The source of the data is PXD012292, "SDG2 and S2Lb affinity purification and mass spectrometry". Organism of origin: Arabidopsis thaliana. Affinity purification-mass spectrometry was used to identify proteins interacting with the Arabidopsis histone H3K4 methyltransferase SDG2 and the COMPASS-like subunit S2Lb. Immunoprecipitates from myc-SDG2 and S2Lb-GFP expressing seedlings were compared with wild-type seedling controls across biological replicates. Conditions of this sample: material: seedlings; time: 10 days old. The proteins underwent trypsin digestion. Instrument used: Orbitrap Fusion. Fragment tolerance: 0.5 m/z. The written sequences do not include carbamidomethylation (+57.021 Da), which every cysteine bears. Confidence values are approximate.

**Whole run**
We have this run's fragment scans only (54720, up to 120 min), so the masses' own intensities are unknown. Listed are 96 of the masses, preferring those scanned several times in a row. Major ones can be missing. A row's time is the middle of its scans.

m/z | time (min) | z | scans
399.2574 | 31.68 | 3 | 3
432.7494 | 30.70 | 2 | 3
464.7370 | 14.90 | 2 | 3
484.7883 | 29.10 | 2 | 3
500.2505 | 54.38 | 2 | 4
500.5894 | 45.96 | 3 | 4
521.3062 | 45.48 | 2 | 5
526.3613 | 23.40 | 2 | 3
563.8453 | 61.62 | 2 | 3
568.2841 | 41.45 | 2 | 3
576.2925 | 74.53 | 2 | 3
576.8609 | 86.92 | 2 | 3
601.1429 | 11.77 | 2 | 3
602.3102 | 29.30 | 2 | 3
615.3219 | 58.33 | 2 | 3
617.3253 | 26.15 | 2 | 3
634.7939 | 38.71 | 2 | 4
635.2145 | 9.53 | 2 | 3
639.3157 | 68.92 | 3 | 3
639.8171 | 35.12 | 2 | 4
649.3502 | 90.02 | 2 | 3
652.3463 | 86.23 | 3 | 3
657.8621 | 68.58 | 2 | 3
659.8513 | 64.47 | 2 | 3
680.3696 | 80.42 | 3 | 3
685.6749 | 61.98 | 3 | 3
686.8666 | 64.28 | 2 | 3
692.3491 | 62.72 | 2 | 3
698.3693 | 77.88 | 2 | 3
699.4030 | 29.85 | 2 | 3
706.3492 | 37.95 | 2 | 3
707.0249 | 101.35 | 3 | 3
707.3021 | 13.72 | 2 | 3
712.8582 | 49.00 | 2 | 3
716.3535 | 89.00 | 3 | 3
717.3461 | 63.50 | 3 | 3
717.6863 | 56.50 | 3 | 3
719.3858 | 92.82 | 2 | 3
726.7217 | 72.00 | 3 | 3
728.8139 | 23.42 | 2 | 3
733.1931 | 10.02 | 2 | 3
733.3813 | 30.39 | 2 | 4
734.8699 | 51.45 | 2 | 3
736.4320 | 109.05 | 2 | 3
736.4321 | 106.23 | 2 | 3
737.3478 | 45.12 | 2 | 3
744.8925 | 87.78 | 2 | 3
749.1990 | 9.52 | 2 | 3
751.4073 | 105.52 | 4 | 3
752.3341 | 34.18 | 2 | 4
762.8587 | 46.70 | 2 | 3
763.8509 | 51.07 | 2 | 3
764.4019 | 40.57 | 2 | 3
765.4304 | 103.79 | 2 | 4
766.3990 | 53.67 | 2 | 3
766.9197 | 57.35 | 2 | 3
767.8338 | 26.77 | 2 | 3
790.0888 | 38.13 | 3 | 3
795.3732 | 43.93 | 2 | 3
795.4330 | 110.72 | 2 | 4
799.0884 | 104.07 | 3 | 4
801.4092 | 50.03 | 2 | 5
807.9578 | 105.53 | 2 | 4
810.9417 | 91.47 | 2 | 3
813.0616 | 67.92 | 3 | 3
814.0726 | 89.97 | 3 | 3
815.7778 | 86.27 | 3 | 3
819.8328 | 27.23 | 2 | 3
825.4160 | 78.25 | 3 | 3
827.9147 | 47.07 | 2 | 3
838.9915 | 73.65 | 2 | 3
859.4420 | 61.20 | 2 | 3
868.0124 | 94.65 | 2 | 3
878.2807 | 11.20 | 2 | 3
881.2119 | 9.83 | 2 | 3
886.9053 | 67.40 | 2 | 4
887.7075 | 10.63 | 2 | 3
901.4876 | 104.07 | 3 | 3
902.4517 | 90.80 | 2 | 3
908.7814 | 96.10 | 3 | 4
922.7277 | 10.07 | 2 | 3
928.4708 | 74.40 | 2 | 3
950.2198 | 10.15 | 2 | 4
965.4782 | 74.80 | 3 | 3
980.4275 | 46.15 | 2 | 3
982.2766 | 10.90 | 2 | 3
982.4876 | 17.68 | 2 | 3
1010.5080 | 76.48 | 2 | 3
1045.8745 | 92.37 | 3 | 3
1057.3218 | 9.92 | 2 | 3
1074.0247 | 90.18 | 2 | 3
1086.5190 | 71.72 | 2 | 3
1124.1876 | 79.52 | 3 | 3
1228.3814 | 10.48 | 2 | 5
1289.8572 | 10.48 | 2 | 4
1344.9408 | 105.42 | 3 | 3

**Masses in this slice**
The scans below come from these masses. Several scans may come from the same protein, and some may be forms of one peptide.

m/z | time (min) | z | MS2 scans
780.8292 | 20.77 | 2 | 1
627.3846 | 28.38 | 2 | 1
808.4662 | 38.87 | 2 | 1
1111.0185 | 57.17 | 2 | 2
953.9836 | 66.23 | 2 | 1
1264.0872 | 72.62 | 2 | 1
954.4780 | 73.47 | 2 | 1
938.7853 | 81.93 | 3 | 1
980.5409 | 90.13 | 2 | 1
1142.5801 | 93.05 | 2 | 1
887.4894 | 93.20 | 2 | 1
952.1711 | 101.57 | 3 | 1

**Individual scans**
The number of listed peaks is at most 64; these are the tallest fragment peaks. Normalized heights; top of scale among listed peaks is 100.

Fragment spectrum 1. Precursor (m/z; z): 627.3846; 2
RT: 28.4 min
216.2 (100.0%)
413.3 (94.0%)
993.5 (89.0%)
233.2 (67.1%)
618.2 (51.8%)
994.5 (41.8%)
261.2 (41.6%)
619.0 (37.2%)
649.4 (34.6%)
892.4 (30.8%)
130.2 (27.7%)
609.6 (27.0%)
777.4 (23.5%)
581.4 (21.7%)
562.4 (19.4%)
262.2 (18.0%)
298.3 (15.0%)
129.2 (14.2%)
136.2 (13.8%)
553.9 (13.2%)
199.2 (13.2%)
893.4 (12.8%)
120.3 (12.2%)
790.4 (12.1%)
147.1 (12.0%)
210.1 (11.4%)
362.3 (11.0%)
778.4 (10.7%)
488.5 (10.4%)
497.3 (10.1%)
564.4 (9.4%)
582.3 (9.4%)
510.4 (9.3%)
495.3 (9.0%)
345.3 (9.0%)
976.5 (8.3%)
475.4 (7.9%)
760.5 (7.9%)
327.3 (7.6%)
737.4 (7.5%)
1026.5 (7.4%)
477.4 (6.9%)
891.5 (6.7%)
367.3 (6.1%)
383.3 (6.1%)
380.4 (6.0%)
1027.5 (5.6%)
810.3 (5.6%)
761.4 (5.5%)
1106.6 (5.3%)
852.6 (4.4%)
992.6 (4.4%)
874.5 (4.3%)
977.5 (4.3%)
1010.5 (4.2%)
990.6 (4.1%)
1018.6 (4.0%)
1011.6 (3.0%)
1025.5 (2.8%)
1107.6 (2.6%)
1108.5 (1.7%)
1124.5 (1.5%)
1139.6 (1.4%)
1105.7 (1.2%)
Peptide: FLLLIVHGVDK, 90%
From: Alpha-dioxygenase 1 (DOX1, Q9SGH6)
Peak assignments: 129.2 [y1-H2O]; 147.1 [y1]; 233.2 [a2]; 261.2 [b2]; 262.2 [y2]; 488.5 [y9-H2O^2]; 497.3 [y9^2]; 553.9 [y10^2]; 618.2 [p-H2O^2]; 976.5 [y9-NH3]; 977.5 [y9-NH3 M+1]; 992.6 [b9]; 993.5 [y9]; 994.5 [y9 M+1]; 1106.6 [y10]; 1107.6 [b10]; 1108.5 [b10 M+1]

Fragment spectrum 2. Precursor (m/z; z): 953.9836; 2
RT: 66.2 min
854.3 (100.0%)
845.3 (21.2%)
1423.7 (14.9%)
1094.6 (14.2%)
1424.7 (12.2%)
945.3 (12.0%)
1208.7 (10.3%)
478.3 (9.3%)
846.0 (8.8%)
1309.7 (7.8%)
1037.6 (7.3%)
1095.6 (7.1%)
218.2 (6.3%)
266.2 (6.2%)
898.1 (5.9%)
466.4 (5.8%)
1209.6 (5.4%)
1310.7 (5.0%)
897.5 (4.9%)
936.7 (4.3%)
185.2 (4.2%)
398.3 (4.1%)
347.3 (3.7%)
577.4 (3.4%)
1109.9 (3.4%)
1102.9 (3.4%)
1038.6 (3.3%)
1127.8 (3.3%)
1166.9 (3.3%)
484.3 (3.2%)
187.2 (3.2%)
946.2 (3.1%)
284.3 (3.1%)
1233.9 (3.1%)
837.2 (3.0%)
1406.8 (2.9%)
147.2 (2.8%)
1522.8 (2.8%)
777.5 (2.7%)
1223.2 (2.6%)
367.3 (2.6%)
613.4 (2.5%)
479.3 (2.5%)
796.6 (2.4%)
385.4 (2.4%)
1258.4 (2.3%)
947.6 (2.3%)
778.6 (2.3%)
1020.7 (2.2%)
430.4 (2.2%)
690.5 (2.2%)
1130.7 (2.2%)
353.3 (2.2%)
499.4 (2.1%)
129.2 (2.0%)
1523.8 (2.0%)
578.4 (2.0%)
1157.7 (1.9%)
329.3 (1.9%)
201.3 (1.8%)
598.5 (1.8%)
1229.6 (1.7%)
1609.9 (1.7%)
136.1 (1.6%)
Peptide: LSPSVNTNGPYSLVMEAK, 99%
From: EP1-like glycoprotein 3 (At1g78850, Q9ZVA4)
Peak assignments: 129.2 [y1-H2O]; 136.1 [imm. Y]; 147.2 [y1]; 218.2 [y2]; 329.3 [y3-H2O]; 347.3 [y3]; 367.3 [b4-H2O]; 385.4 [b4]; 466.4 [b5-H2O]; 478.3 [y4]; 479.3 [y4 M+1]; 484.3 [b5]; 577.4 [y5]; 690.5 [y6]; 777.5 [y7]; 845.3 [y16-H2O^2]; 854.3 [y16^2]; 897.5 [y17^2]; 945.3 [p-H2O^2]; 1037.6 [y9]; 1038.6 [y9 M+1]; 1094.6 [y10]; 1095.6 [y10 M+1]; 1130.7 [b11]; 1208.7 [y11]; 1209.6 [y11 M+1]; 1309.7 [y12]; 1310.7 [y12 M+1]; 1406.8 [y13-NH3]; 1423.7 [y13]; 1424.7 [y13 M+1]; 1522.8 [y14]; 1523.8 [y14 M+1]; 1609.9 [y15]

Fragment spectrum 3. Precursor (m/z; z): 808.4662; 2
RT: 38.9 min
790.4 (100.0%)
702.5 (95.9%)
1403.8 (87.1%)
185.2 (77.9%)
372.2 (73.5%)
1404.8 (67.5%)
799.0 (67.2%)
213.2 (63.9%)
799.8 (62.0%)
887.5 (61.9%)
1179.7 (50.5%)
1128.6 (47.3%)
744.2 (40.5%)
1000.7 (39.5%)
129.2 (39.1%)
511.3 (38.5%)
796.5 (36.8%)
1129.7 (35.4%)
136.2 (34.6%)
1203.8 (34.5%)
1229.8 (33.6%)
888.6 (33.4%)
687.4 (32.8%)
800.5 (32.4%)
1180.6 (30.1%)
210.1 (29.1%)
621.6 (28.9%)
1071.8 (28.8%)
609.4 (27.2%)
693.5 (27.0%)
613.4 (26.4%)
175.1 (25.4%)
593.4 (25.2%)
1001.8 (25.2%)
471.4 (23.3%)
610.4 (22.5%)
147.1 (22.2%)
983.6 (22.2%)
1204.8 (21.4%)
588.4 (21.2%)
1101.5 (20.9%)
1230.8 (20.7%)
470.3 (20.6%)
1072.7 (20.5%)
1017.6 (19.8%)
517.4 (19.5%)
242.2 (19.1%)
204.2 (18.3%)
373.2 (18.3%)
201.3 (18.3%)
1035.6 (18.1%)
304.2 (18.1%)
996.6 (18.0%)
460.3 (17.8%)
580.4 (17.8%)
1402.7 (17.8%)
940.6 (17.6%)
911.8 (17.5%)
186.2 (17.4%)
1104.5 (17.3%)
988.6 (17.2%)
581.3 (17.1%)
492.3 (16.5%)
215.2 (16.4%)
Peptide: IVSSTGALSLSEVPKK, 99%
From: Dihydrolipoyl dehydrogenase 1, mitochondrial (LPD1, Q9M5K3)
Peak assignments: 129.2 [y1-H2O]; 147.1 [y1]; 185.2 [a2]; 213.2 [b2]; 372.2 [y3]; 373.2 [y3 M+1]; 460.3 [a5]; 470.3 [b5-H2O]; 471.4 [y4]; 517.4 [a6]; 588.4 [a7]; 687.4 [y6]; 693.5 [y14-H2O^2]; 702.5 [y14^2]; 800.5 [y7]; 887.5 [y8]; 888.6 [y8 M+1]; 983.6 [y9-NH3]; 988.6 [a11]; 1000.7 [y9]; 1001.8 [y9 M+1]; 1128.6 [y11]; 1129.7 [y11 M+1]; 1229.8 [y12]; 1230.8 [y12 M+1]; 1403.8 [y14]; 1404.8 [y14 M+1]

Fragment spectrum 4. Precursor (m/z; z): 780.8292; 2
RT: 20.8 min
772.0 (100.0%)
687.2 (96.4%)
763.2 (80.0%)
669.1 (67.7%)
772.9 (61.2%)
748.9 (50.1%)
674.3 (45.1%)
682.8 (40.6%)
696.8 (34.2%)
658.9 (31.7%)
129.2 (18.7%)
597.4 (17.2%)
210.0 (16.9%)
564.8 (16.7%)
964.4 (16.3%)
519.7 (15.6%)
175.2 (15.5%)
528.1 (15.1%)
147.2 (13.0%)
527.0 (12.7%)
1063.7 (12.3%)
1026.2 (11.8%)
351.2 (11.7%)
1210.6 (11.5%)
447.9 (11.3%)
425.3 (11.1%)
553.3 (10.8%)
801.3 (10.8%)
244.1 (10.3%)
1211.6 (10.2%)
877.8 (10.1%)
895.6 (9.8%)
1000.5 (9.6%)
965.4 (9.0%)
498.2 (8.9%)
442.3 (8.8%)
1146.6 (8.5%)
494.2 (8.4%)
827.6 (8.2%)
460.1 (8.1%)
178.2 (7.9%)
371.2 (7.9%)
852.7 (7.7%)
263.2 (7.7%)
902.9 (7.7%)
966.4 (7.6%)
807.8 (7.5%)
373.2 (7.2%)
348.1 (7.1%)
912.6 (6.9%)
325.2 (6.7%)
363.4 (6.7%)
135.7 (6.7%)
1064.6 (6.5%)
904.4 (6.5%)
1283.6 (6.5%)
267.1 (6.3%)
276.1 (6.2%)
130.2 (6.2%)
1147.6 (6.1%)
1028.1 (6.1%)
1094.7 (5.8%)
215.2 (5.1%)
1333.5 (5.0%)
Peptide: VNHM[Oxidation]VYDYCTDK, 99%
From: Probable xyloglucan endotransglucosylase/hydrolase protein 7 (XTH7, Q8LER3)
Peak assignments: 129.2 [y1-H2O]; 147.2 [y1]; 244.1 [y2-H2O]; 351.2 [b3]; 363.4 [y3]; 498.2 [b4]; 597.4 [b5]; 674.3 [y10^2]; 772.0 [p-H2O^2]; 801.3 [y6]; 964.4 [y7]; 965.4 [y7 M+1]; 1063.7 [y8]; 1064.6 [y8 M+1]; 1210.6 [y9]; 1211.6 [y9 M+1]

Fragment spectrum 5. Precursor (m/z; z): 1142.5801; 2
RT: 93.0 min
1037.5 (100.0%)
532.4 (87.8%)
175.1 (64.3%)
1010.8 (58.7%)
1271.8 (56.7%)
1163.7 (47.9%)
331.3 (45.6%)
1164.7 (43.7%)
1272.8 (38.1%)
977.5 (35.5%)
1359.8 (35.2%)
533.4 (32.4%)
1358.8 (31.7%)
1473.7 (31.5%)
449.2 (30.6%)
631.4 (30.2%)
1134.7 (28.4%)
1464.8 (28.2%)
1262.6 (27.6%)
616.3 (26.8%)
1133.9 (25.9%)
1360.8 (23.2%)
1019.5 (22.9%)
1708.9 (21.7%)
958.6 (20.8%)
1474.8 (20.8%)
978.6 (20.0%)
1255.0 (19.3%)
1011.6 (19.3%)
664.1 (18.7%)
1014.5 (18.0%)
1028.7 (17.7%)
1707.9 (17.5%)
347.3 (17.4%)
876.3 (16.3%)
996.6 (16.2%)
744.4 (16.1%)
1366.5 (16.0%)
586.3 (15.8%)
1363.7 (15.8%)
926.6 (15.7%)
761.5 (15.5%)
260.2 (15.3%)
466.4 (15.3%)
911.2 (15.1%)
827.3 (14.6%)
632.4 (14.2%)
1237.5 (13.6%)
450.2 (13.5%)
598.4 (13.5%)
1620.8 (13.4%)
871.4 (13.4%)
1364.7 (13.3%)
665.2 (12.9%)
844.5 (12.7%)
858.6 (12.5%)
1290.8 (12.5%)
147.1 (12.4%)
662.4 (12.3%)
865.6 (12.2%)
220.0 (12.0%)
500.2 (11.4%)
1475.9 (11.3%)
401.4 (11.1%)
Peptide: FVW[Oxidation]QSFDSPTDTLLVGQSLK, 70%
From: EP1-like glycoprotein 3 (At1g78850, Q9ZVA4) (or a close relative), if the peptide is right
Peak assignments: 147.1 [y1]; 260.2 [y2]; 347.3 [y3]; 449.2 [b3]; 532.4 [y5]; 533.4 [y5 M+1]; 631.4 [y6]; 632.4 [y6 M+1]; 664.1 [b5]; 744.4 [y7]; 926.6 [b7]; 958.6 [y9]; 996.6 [b8-NH3]; 1019.5 [y18^2]; 1133.9 [p-H2O^2]; 1271.8 [y12]; 1272.8 [y12 M+1]; 1358.8 [y13]; 1473.7 [y14]; 1474.8 [y14 M+1]; 1620.8 [y15]; 1707.9 [y16]; 1708.9 [y16 M+1]

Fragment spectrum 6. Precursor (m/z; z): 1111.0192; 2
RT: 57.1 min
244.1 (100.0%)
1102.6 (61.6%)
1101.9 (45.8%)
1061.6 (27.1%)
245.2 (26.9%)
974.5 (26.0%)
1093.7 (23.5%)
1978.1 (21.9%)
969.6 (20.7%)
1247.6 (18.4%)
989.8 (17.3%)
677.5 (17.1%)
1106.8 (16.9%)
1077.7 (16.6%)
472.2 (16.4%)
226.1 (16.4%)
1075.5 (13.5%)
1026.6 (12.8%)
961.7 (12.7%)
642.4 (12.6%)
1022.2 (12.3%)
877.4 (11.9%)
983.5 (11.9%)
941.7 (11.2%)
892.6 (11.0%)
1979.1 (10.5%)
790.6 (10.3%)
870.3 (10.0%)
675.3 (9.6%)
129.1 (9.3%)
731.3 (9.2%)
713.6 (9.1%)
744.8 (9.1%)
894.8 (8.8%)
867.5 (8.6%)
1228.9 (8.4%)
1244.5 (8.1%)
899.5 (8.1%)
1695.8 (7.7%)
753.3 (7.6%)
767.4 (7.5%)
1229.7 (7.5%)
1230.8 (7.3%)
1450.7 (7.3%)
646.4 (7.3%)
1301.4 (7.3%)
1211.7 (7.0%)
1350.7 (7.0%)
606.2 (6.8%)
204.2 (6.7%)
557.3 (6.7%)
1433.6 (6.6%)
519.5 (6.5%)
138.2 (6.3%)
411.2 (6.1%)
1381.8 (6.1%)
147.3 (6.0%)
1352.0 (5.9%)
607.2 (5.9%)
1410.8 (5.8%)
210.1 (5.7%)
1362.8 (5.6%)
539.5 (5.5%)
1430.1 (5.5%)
Peptide: GLLGWDETCKSPSLASCDPK, 99%
From: EP1-like glycoprotein 3 (At1g78850, Q9ZVA4)
Peak assignments: 129.1 [y1-H2O]; 147.3 [y1]; 226.1 [y2-H2O]; 244.1 [y2]; 519.5 [y4]; 606.2 [y5]; 642.4 [b6]; 675.3 [y12^2]; 677.5 [y6]; 753.3 [b7-H2O]; 790.6 [y7 or y14^2]; 877.4 [y8]; 969.6 [y17^2]; 974.5 [y9]; 989.8 [b18^2]; 1061.6 [y10]; 1101.9 [p-H2O^2]; 1247.6 [b11]; 1433.6 [y13-NH3]; 1450.7 [y13]; 1978.1 [b18]; 1979.1 [b18 M+1]

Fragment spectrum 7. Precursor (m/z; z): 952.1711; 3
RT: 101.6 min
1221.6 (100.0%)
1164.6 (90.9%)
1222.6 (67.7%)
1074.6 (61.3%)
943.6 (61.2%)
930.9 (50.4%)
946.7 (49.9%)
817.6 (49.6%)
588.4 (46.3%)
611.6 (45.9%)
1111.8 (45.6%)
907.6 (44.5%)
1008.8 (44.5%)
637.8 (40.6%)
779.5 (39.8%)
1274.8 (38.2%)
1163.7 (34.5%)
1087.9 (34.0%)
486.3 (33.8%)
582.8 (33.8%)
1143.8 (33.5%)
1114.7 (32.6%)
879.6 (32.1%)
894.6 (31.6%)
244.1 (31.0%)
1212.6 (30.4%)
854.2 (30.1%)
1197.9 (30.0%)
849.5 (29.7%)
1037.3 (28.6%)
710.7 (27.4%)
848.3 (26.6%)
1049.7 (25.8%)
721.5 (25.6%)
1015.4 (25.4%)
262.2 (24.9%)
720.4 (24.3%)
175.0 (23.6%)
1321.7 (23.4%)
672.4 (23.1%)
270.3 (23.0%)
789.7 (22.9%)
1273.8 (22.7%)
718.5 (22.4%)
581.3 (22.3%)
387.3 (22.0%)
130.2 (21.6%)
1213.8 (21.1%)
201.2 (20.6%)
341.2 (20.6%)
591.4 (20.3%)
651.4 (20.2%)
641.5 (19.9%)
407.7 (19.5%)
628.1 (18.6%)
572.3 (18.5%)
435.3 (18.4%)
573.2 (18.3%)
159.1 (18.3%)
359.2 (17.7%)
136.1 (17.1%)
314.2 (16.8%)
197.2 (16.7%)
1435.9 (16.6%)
Peptide: STVVVNKLVYGLFNVGPFAFNPSCPK, 90%
From: Non-classical arabinogalactan protein 31 (AGP31, Q9FZA2)
Peak assignments: 130.2 [y1-NH3]; 136.1 [imm. Y]; 244.1 [y2]; 270.3 [b3-H2O]; 387.3 [b4]; 486.3 [b5]; 582.8 [y10^2]; 588.4 [y5]; 611.6 [y11^2]; 817.6 [b15^2]; 848.3 [y15^2]; 849.5 [y7]; 894.6 [b17^2]; 1164.6 [y10]; 1221.6 [y11]; 1222.6 [y11 M+1]; 1273.8 [b12]

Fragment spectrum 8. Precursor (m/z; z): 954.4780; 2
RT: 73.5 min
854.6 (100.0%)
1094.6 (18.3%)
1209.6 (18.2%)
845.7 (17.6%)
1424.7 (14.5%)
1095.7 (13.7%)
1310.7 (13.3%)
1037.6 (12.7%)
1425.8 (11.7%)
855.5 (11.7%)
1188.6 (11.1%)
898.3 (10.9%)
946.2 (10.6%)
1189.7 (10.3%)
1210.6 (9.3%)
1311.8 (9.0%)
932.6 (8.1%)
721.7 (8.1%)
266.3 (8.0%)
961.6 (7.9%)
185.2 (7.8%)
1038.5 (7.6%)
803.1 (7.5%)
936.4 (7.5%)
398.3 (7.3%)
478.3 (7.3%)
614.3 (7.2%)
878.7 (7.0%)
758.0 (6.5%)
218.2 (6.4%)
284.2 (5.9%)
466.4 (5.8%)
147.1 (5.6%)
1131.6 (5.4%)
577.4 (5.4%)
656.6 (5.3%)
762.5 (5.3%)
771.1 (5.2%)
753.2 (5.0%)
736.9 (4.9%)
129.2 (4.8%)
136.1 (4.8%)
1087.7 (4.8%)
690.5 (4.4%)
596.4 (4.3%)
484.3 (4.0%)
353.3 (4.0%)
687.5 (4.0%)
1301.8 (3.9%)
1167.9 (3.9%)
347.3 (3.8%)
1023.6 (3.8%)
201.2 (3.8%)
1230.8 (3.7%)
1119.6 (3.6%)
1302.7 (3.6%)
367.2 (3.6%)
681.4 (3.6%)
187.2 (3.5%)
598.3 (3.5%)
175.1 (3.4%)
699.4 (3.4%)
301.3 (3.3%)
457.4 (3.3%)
Relative to scan 2, this peptide measures about 0.99 Da heavier. Shared peaks include scan 2's y2, y3, y4, y5, y6, y9, y10 and y16^2.
Peptide: LSPSVNTN[Deamidated]GPYSLVMEAK, 95%
From: EP1-like glycoprotein 3 (At1g78850, Q9ZVA4)
Peak assignments: 129.2 [y1-H2O]; 136.1 [imm. Y]; 147.1 [y1]; 218.2 [y2]; 347.3 [y3]; 367.2 [b4-H2O]; 466.4 [b5-H2O]; 478.3 [y4]; 484.3 [b5]; 577.4 [y5]; 598.3 [b6]; 681.4 [b7-H2O]; 690.5 [y6]; 699.4 [b7]; 762.5 [y14^2]; 845.7 [y16-H2O^2]; 854.6 [y16^2]; 898.3 [y17^2]; 1037.6 [y9]; 1038.5 [y9 M+1]; 1094.6 [y10]; 1095.7 [y10 M+1]; 1131.6 [b11]; 1209.6 [y11]; 1210.6 [y11 M+1]; 1310.7 [y12]; 1311.8 [y12 M+1]; 1424.7 [y13]; 1425.8 [y13 M+1]

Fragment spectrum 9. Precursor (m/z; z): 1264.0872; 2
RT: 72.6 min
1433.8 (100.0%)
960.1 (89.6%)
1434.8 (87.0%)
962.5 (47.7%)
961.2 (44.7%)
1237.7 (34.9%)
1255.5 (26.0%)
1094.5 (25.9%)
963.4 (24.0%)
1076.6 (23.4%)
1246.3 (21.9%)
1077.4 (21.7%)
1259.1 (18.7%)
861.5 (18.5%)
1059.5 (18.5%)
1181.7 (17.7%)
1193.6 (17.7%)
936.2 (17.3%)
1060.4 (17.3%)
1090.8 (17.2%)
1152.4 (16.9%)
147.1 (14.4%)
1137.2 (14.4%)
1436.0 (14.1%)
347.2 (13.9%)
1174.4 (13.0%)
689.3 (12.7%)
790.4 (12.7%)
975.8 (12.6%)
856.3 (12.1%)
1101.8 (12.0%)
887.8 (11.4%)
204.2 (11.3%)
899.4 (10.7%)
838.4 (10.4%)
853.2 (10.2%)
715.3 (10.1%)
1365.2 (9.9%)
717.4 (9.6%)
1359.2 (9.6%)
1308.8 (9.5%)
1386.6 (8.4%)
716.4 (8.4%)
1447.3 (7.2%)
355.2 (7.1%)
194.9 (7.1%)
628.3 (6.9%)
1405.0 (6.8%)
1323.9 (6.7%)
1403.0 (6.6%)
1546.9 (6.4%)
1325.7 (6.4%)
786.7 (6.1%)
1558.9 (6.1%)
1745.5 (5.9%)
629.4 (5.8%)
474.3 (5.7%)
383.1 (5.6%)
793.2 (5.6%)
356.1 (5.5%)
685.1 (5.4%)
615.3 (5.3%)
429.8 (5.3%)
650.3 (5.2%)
Peptide: TSSDDNGGCSIPVFQTATNEVSIK, 90%
From: Pollen Ole e 1 allergen and extensin family protein (Q8LEU2)
Peak assignments: 147.1 [y1]; 347.2 [y3]; 689.3 [y6]; 717.4 [y13^2 or b8-NH3]; 790.4 [y7]; 861.5 [y8]; 962.5 [y9]; 1076.6 [b11-H2O]; 1090.8 [y10]; 1094.5 [b11]; 1174.4 [b12-NH3]; 1237.7 [y11]; 1433.8 [y13]; 1434.8 [y13 M+1]; 1546.9 [y14]

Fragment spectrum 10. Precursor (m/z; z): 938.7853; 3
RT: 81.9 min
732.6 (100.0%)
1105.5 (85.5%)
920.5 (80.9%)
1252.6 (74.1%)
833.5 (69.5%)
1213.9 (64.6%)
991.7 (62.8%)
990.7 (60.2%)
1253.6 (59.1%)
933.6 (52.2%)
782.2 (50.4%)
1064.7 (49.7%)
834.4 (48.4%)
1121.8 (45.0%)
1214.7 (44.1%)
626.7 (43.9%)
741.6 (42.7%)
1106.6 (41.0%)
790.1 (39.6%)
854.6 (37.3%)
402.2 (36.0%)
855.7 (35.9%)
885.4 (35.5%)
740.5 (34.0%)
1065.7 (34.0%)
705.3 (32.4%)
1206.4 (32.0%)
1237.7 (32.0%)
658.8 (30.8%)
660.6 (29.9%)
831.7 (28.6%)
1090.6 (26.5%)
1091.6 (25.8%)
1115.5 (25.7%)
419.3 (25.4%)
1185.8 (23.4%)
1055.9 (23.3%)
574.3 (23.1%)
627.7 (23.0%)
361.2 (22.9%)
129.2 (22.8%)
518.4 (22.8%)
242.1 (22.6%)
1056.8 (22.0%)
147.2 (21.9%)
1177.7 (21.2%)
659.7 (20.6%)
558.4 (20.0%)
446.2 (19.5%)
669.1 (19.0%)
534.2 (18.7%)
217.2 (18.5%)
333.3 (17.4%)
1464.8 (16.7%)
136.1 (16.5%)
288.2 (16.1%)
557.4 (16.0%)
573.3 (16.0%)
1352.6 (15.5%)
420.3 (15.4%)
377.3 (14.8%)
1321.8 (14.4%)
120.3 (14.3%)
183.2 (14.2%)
Peptide: VDQEQSRM[Oxidation]YPNVVFSLCSEPATLK, 55%
From: Uncharacterized protein (At5g66340, A0A654GEQ0), if the peptide is right
Peak assignments: 120.3 [imm. F]; 129.2 [y1-H2O]; 136.1 [imm. Y]; 147.2 [y1]; 242.1 [y2-H2O]; 361.2 [y3]; 669.1 [b6-H2O]; 732.6 [b12^2]; 782.2 [b13^2 or y20^3]; 831.7 [y15^2]; 1064.7 [y18^2]; 1105.5 [y10]; 1106.6 [y10 M+1]; 1252.6 [y11]; 1253.6 [y11 M+1]

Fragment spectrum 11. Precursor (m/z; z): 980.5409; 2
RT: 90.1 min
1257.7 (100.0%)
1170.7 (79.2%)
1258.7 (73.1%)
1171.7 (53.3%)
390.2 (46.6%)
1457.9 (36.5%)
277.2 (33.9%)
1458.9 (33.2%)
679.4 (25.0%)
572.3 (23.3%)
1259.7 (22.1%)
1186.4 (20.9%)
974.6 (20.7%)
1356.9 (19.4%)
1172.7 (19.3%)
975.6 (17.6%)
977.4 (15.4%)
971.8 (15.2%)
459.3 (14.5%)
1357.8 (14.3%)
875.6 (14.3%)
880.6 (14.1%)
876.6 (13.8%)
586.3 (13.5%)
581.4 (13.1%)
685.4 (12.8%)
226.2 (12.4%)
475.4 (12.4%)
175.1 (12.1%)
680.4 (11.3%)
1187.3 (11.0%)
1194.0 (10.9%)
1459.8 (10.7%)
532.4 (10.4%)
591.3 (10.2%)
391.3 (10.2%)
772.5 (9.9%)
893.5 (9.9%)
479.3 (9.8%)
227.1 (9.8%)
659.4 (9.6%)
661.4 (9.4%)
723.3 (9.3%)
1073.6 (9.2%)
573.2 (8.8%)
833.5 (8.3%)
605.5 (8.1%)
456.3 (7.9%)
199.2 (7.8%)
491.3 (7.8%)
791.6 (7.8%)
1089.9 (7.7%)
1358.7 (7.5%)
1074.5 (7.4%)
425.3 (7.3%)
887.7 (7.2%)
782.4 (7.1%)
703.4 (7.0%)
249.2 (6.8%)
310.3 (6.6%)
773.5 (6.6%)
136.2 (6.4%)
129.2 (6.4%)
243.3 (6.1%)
Peptide: FELITVSPVVTIEGNSVR, 99%
From: Probable galactinol--sucrose galactosyltransferase 5 (RFS5, Q9FND9)
Peak assignments: 175.1 [y1]; 249.2 [a2]; 277.2 [b2]; 390.2 [b3]; 391.3 [b3 M+1]; 475.4 [y4 or a4]; 532.4 [y5]; 586.3 [b5-H2O]; 661.4 [y6]; 685.4 [b6-H2O]; 703.4 [b6]; 772.5 [b7-H2O]; 875.6 [y8]; 887.7 [b8]; 971.8 [p-H2O^2]; 974.6 [y9]; 1073.6 [y10]; 1074.5 [y10 M+1]; 1170.7 [y11]; 1171.7 [y11 M+1]; 1257.7 [y12]; 1258.7 [y12 M+1]; 1356.9 [y13]; 1357.8 [y13 M+1]; 1457.9 [y14]; 1458.9 [y14 M+1]

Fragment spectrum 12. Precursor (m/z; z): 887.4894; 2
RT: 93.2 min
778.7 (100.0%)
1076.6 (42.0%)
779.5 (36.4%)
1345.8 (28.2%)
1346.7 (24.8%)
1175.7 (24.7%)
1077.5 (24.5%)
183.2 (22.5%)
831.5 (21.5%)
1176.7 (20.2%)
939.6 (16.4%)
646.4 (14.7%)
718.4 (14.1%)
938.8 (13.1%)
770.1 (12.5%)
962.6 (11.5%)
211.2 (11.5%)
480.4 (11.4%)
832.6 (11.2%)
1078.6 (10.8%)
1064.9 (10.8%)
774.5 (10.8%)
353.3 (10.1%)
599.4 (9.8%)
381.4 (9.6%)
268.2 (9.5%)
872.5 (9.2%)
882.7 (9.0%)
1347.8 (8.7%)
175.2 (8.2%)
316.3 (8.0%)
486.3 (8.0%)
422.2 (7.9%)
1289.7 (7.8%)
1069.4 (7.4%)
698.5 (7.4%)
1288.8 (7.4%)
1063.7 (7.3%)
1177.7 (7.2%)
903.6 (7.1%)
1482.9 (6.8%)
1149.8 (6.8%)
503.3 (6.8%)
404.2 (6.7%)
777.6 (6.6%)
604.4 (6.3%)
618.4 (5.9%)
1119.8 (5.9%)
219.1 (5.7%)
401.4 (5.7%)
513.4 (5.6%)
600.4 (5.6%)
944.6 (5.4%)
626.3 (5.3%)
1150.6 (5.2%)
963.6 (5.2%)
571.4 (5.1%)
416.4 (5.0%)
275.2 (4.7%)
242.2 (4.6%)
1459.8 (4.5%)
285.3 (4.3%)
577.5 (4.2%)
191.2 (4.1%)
Peptide: FAPIGLVNMLNTSGAIR, 99%
From: Probable galactinol--sucrose galactosyltransferase 5 (RFS5, Q9FND9)
Peak assignments: 175.2 [y1]; 191.2 [a2]; 219.1 [b2]; 316.3 [b3]; 401.4 [a4]; 416.4 [y4]; 503.3 [y5]; 571.4 [a6]; 599.4 [b6]; 604.4 [y6]; 698.5 [b7]; 718.4 [y7]; 778.7 [y15^2]; 831.5 [y8]; 832.6 [y8 M+1]; 944.6 [y9-H2O]; 962.6 [y9]; 963.6 [y9 M+1]; 1076.6 [y10]; 1077.5 [y10 M+1]; 1175.7 [y11]; 1176.7 [y11 M+1]; 1288.8 [y12]; 1345.8 [y13]; 1346.7 [y13 M+1]

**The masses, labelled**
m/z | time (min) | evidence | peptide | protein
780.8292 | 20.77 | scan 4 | VNHM[Oxidation]VYDYCTDK | XTH7
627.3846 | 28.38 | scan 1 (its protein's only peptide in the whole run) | FLLLIVHGVDK | DOX1 (rests on one peptide)
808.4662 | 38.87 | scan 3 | IVSSTGALSLSEVPKK | LPD1
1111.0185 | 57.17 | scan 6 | GLLGWDETCKSPSLASCDPK | At1g78850
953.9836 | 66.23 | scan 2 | LSPSVNTNGPYSLVMEAK | At1g78850
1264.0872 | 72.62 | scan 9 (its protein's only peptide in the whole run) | TSSDDNGGCSIPVFQTATNEVSIK | Pollen Ole e 1 allergen and extensin family protein (Q8LEU2) (rests on one peptide)
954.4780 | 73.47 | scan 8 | LSPSVNTN[Deamidated]GPYSLVMEAK | At1g78850
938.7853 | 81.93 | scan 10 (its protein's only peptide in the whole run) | VDQEQSRM[Oxidation]YPNVVFSLCSEPATLK (uncertain) | Uncharacterized protein (A0A654GEQ0), if the peptide is right (rests on one peptide)
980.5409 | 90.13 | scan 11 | FELITVSPVVTIEGNSVR | RFS5
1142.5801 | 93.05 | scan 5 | FVW[Oxidation]QSFDSPTDTLLVGQSLK (uncertain) | At1g78850 (or a close relative), if the peptide is right
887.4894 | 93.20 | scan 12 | FAPIGLVNMLNTSGAIR | RFS5
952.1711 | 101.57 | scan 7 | STVVVNKLVYGLFNVGPFAFNPSCPK | AGP31

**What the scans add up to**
- Scans 2, 6 and 8: 2 peptides of EP1-like glycoprotein 3 (At1g78850, Q9ZVA4). These scans cover residues 183-200 and 340-359 of its 441 residues. Scan 5 may belong here too.
- Scans 11 and 12: 2 peptides of Probable galactinol--sucrose galactosyltransferase 5 (RFS5, Q9FND9). These scans cover residues 684-718 of its 783 residues.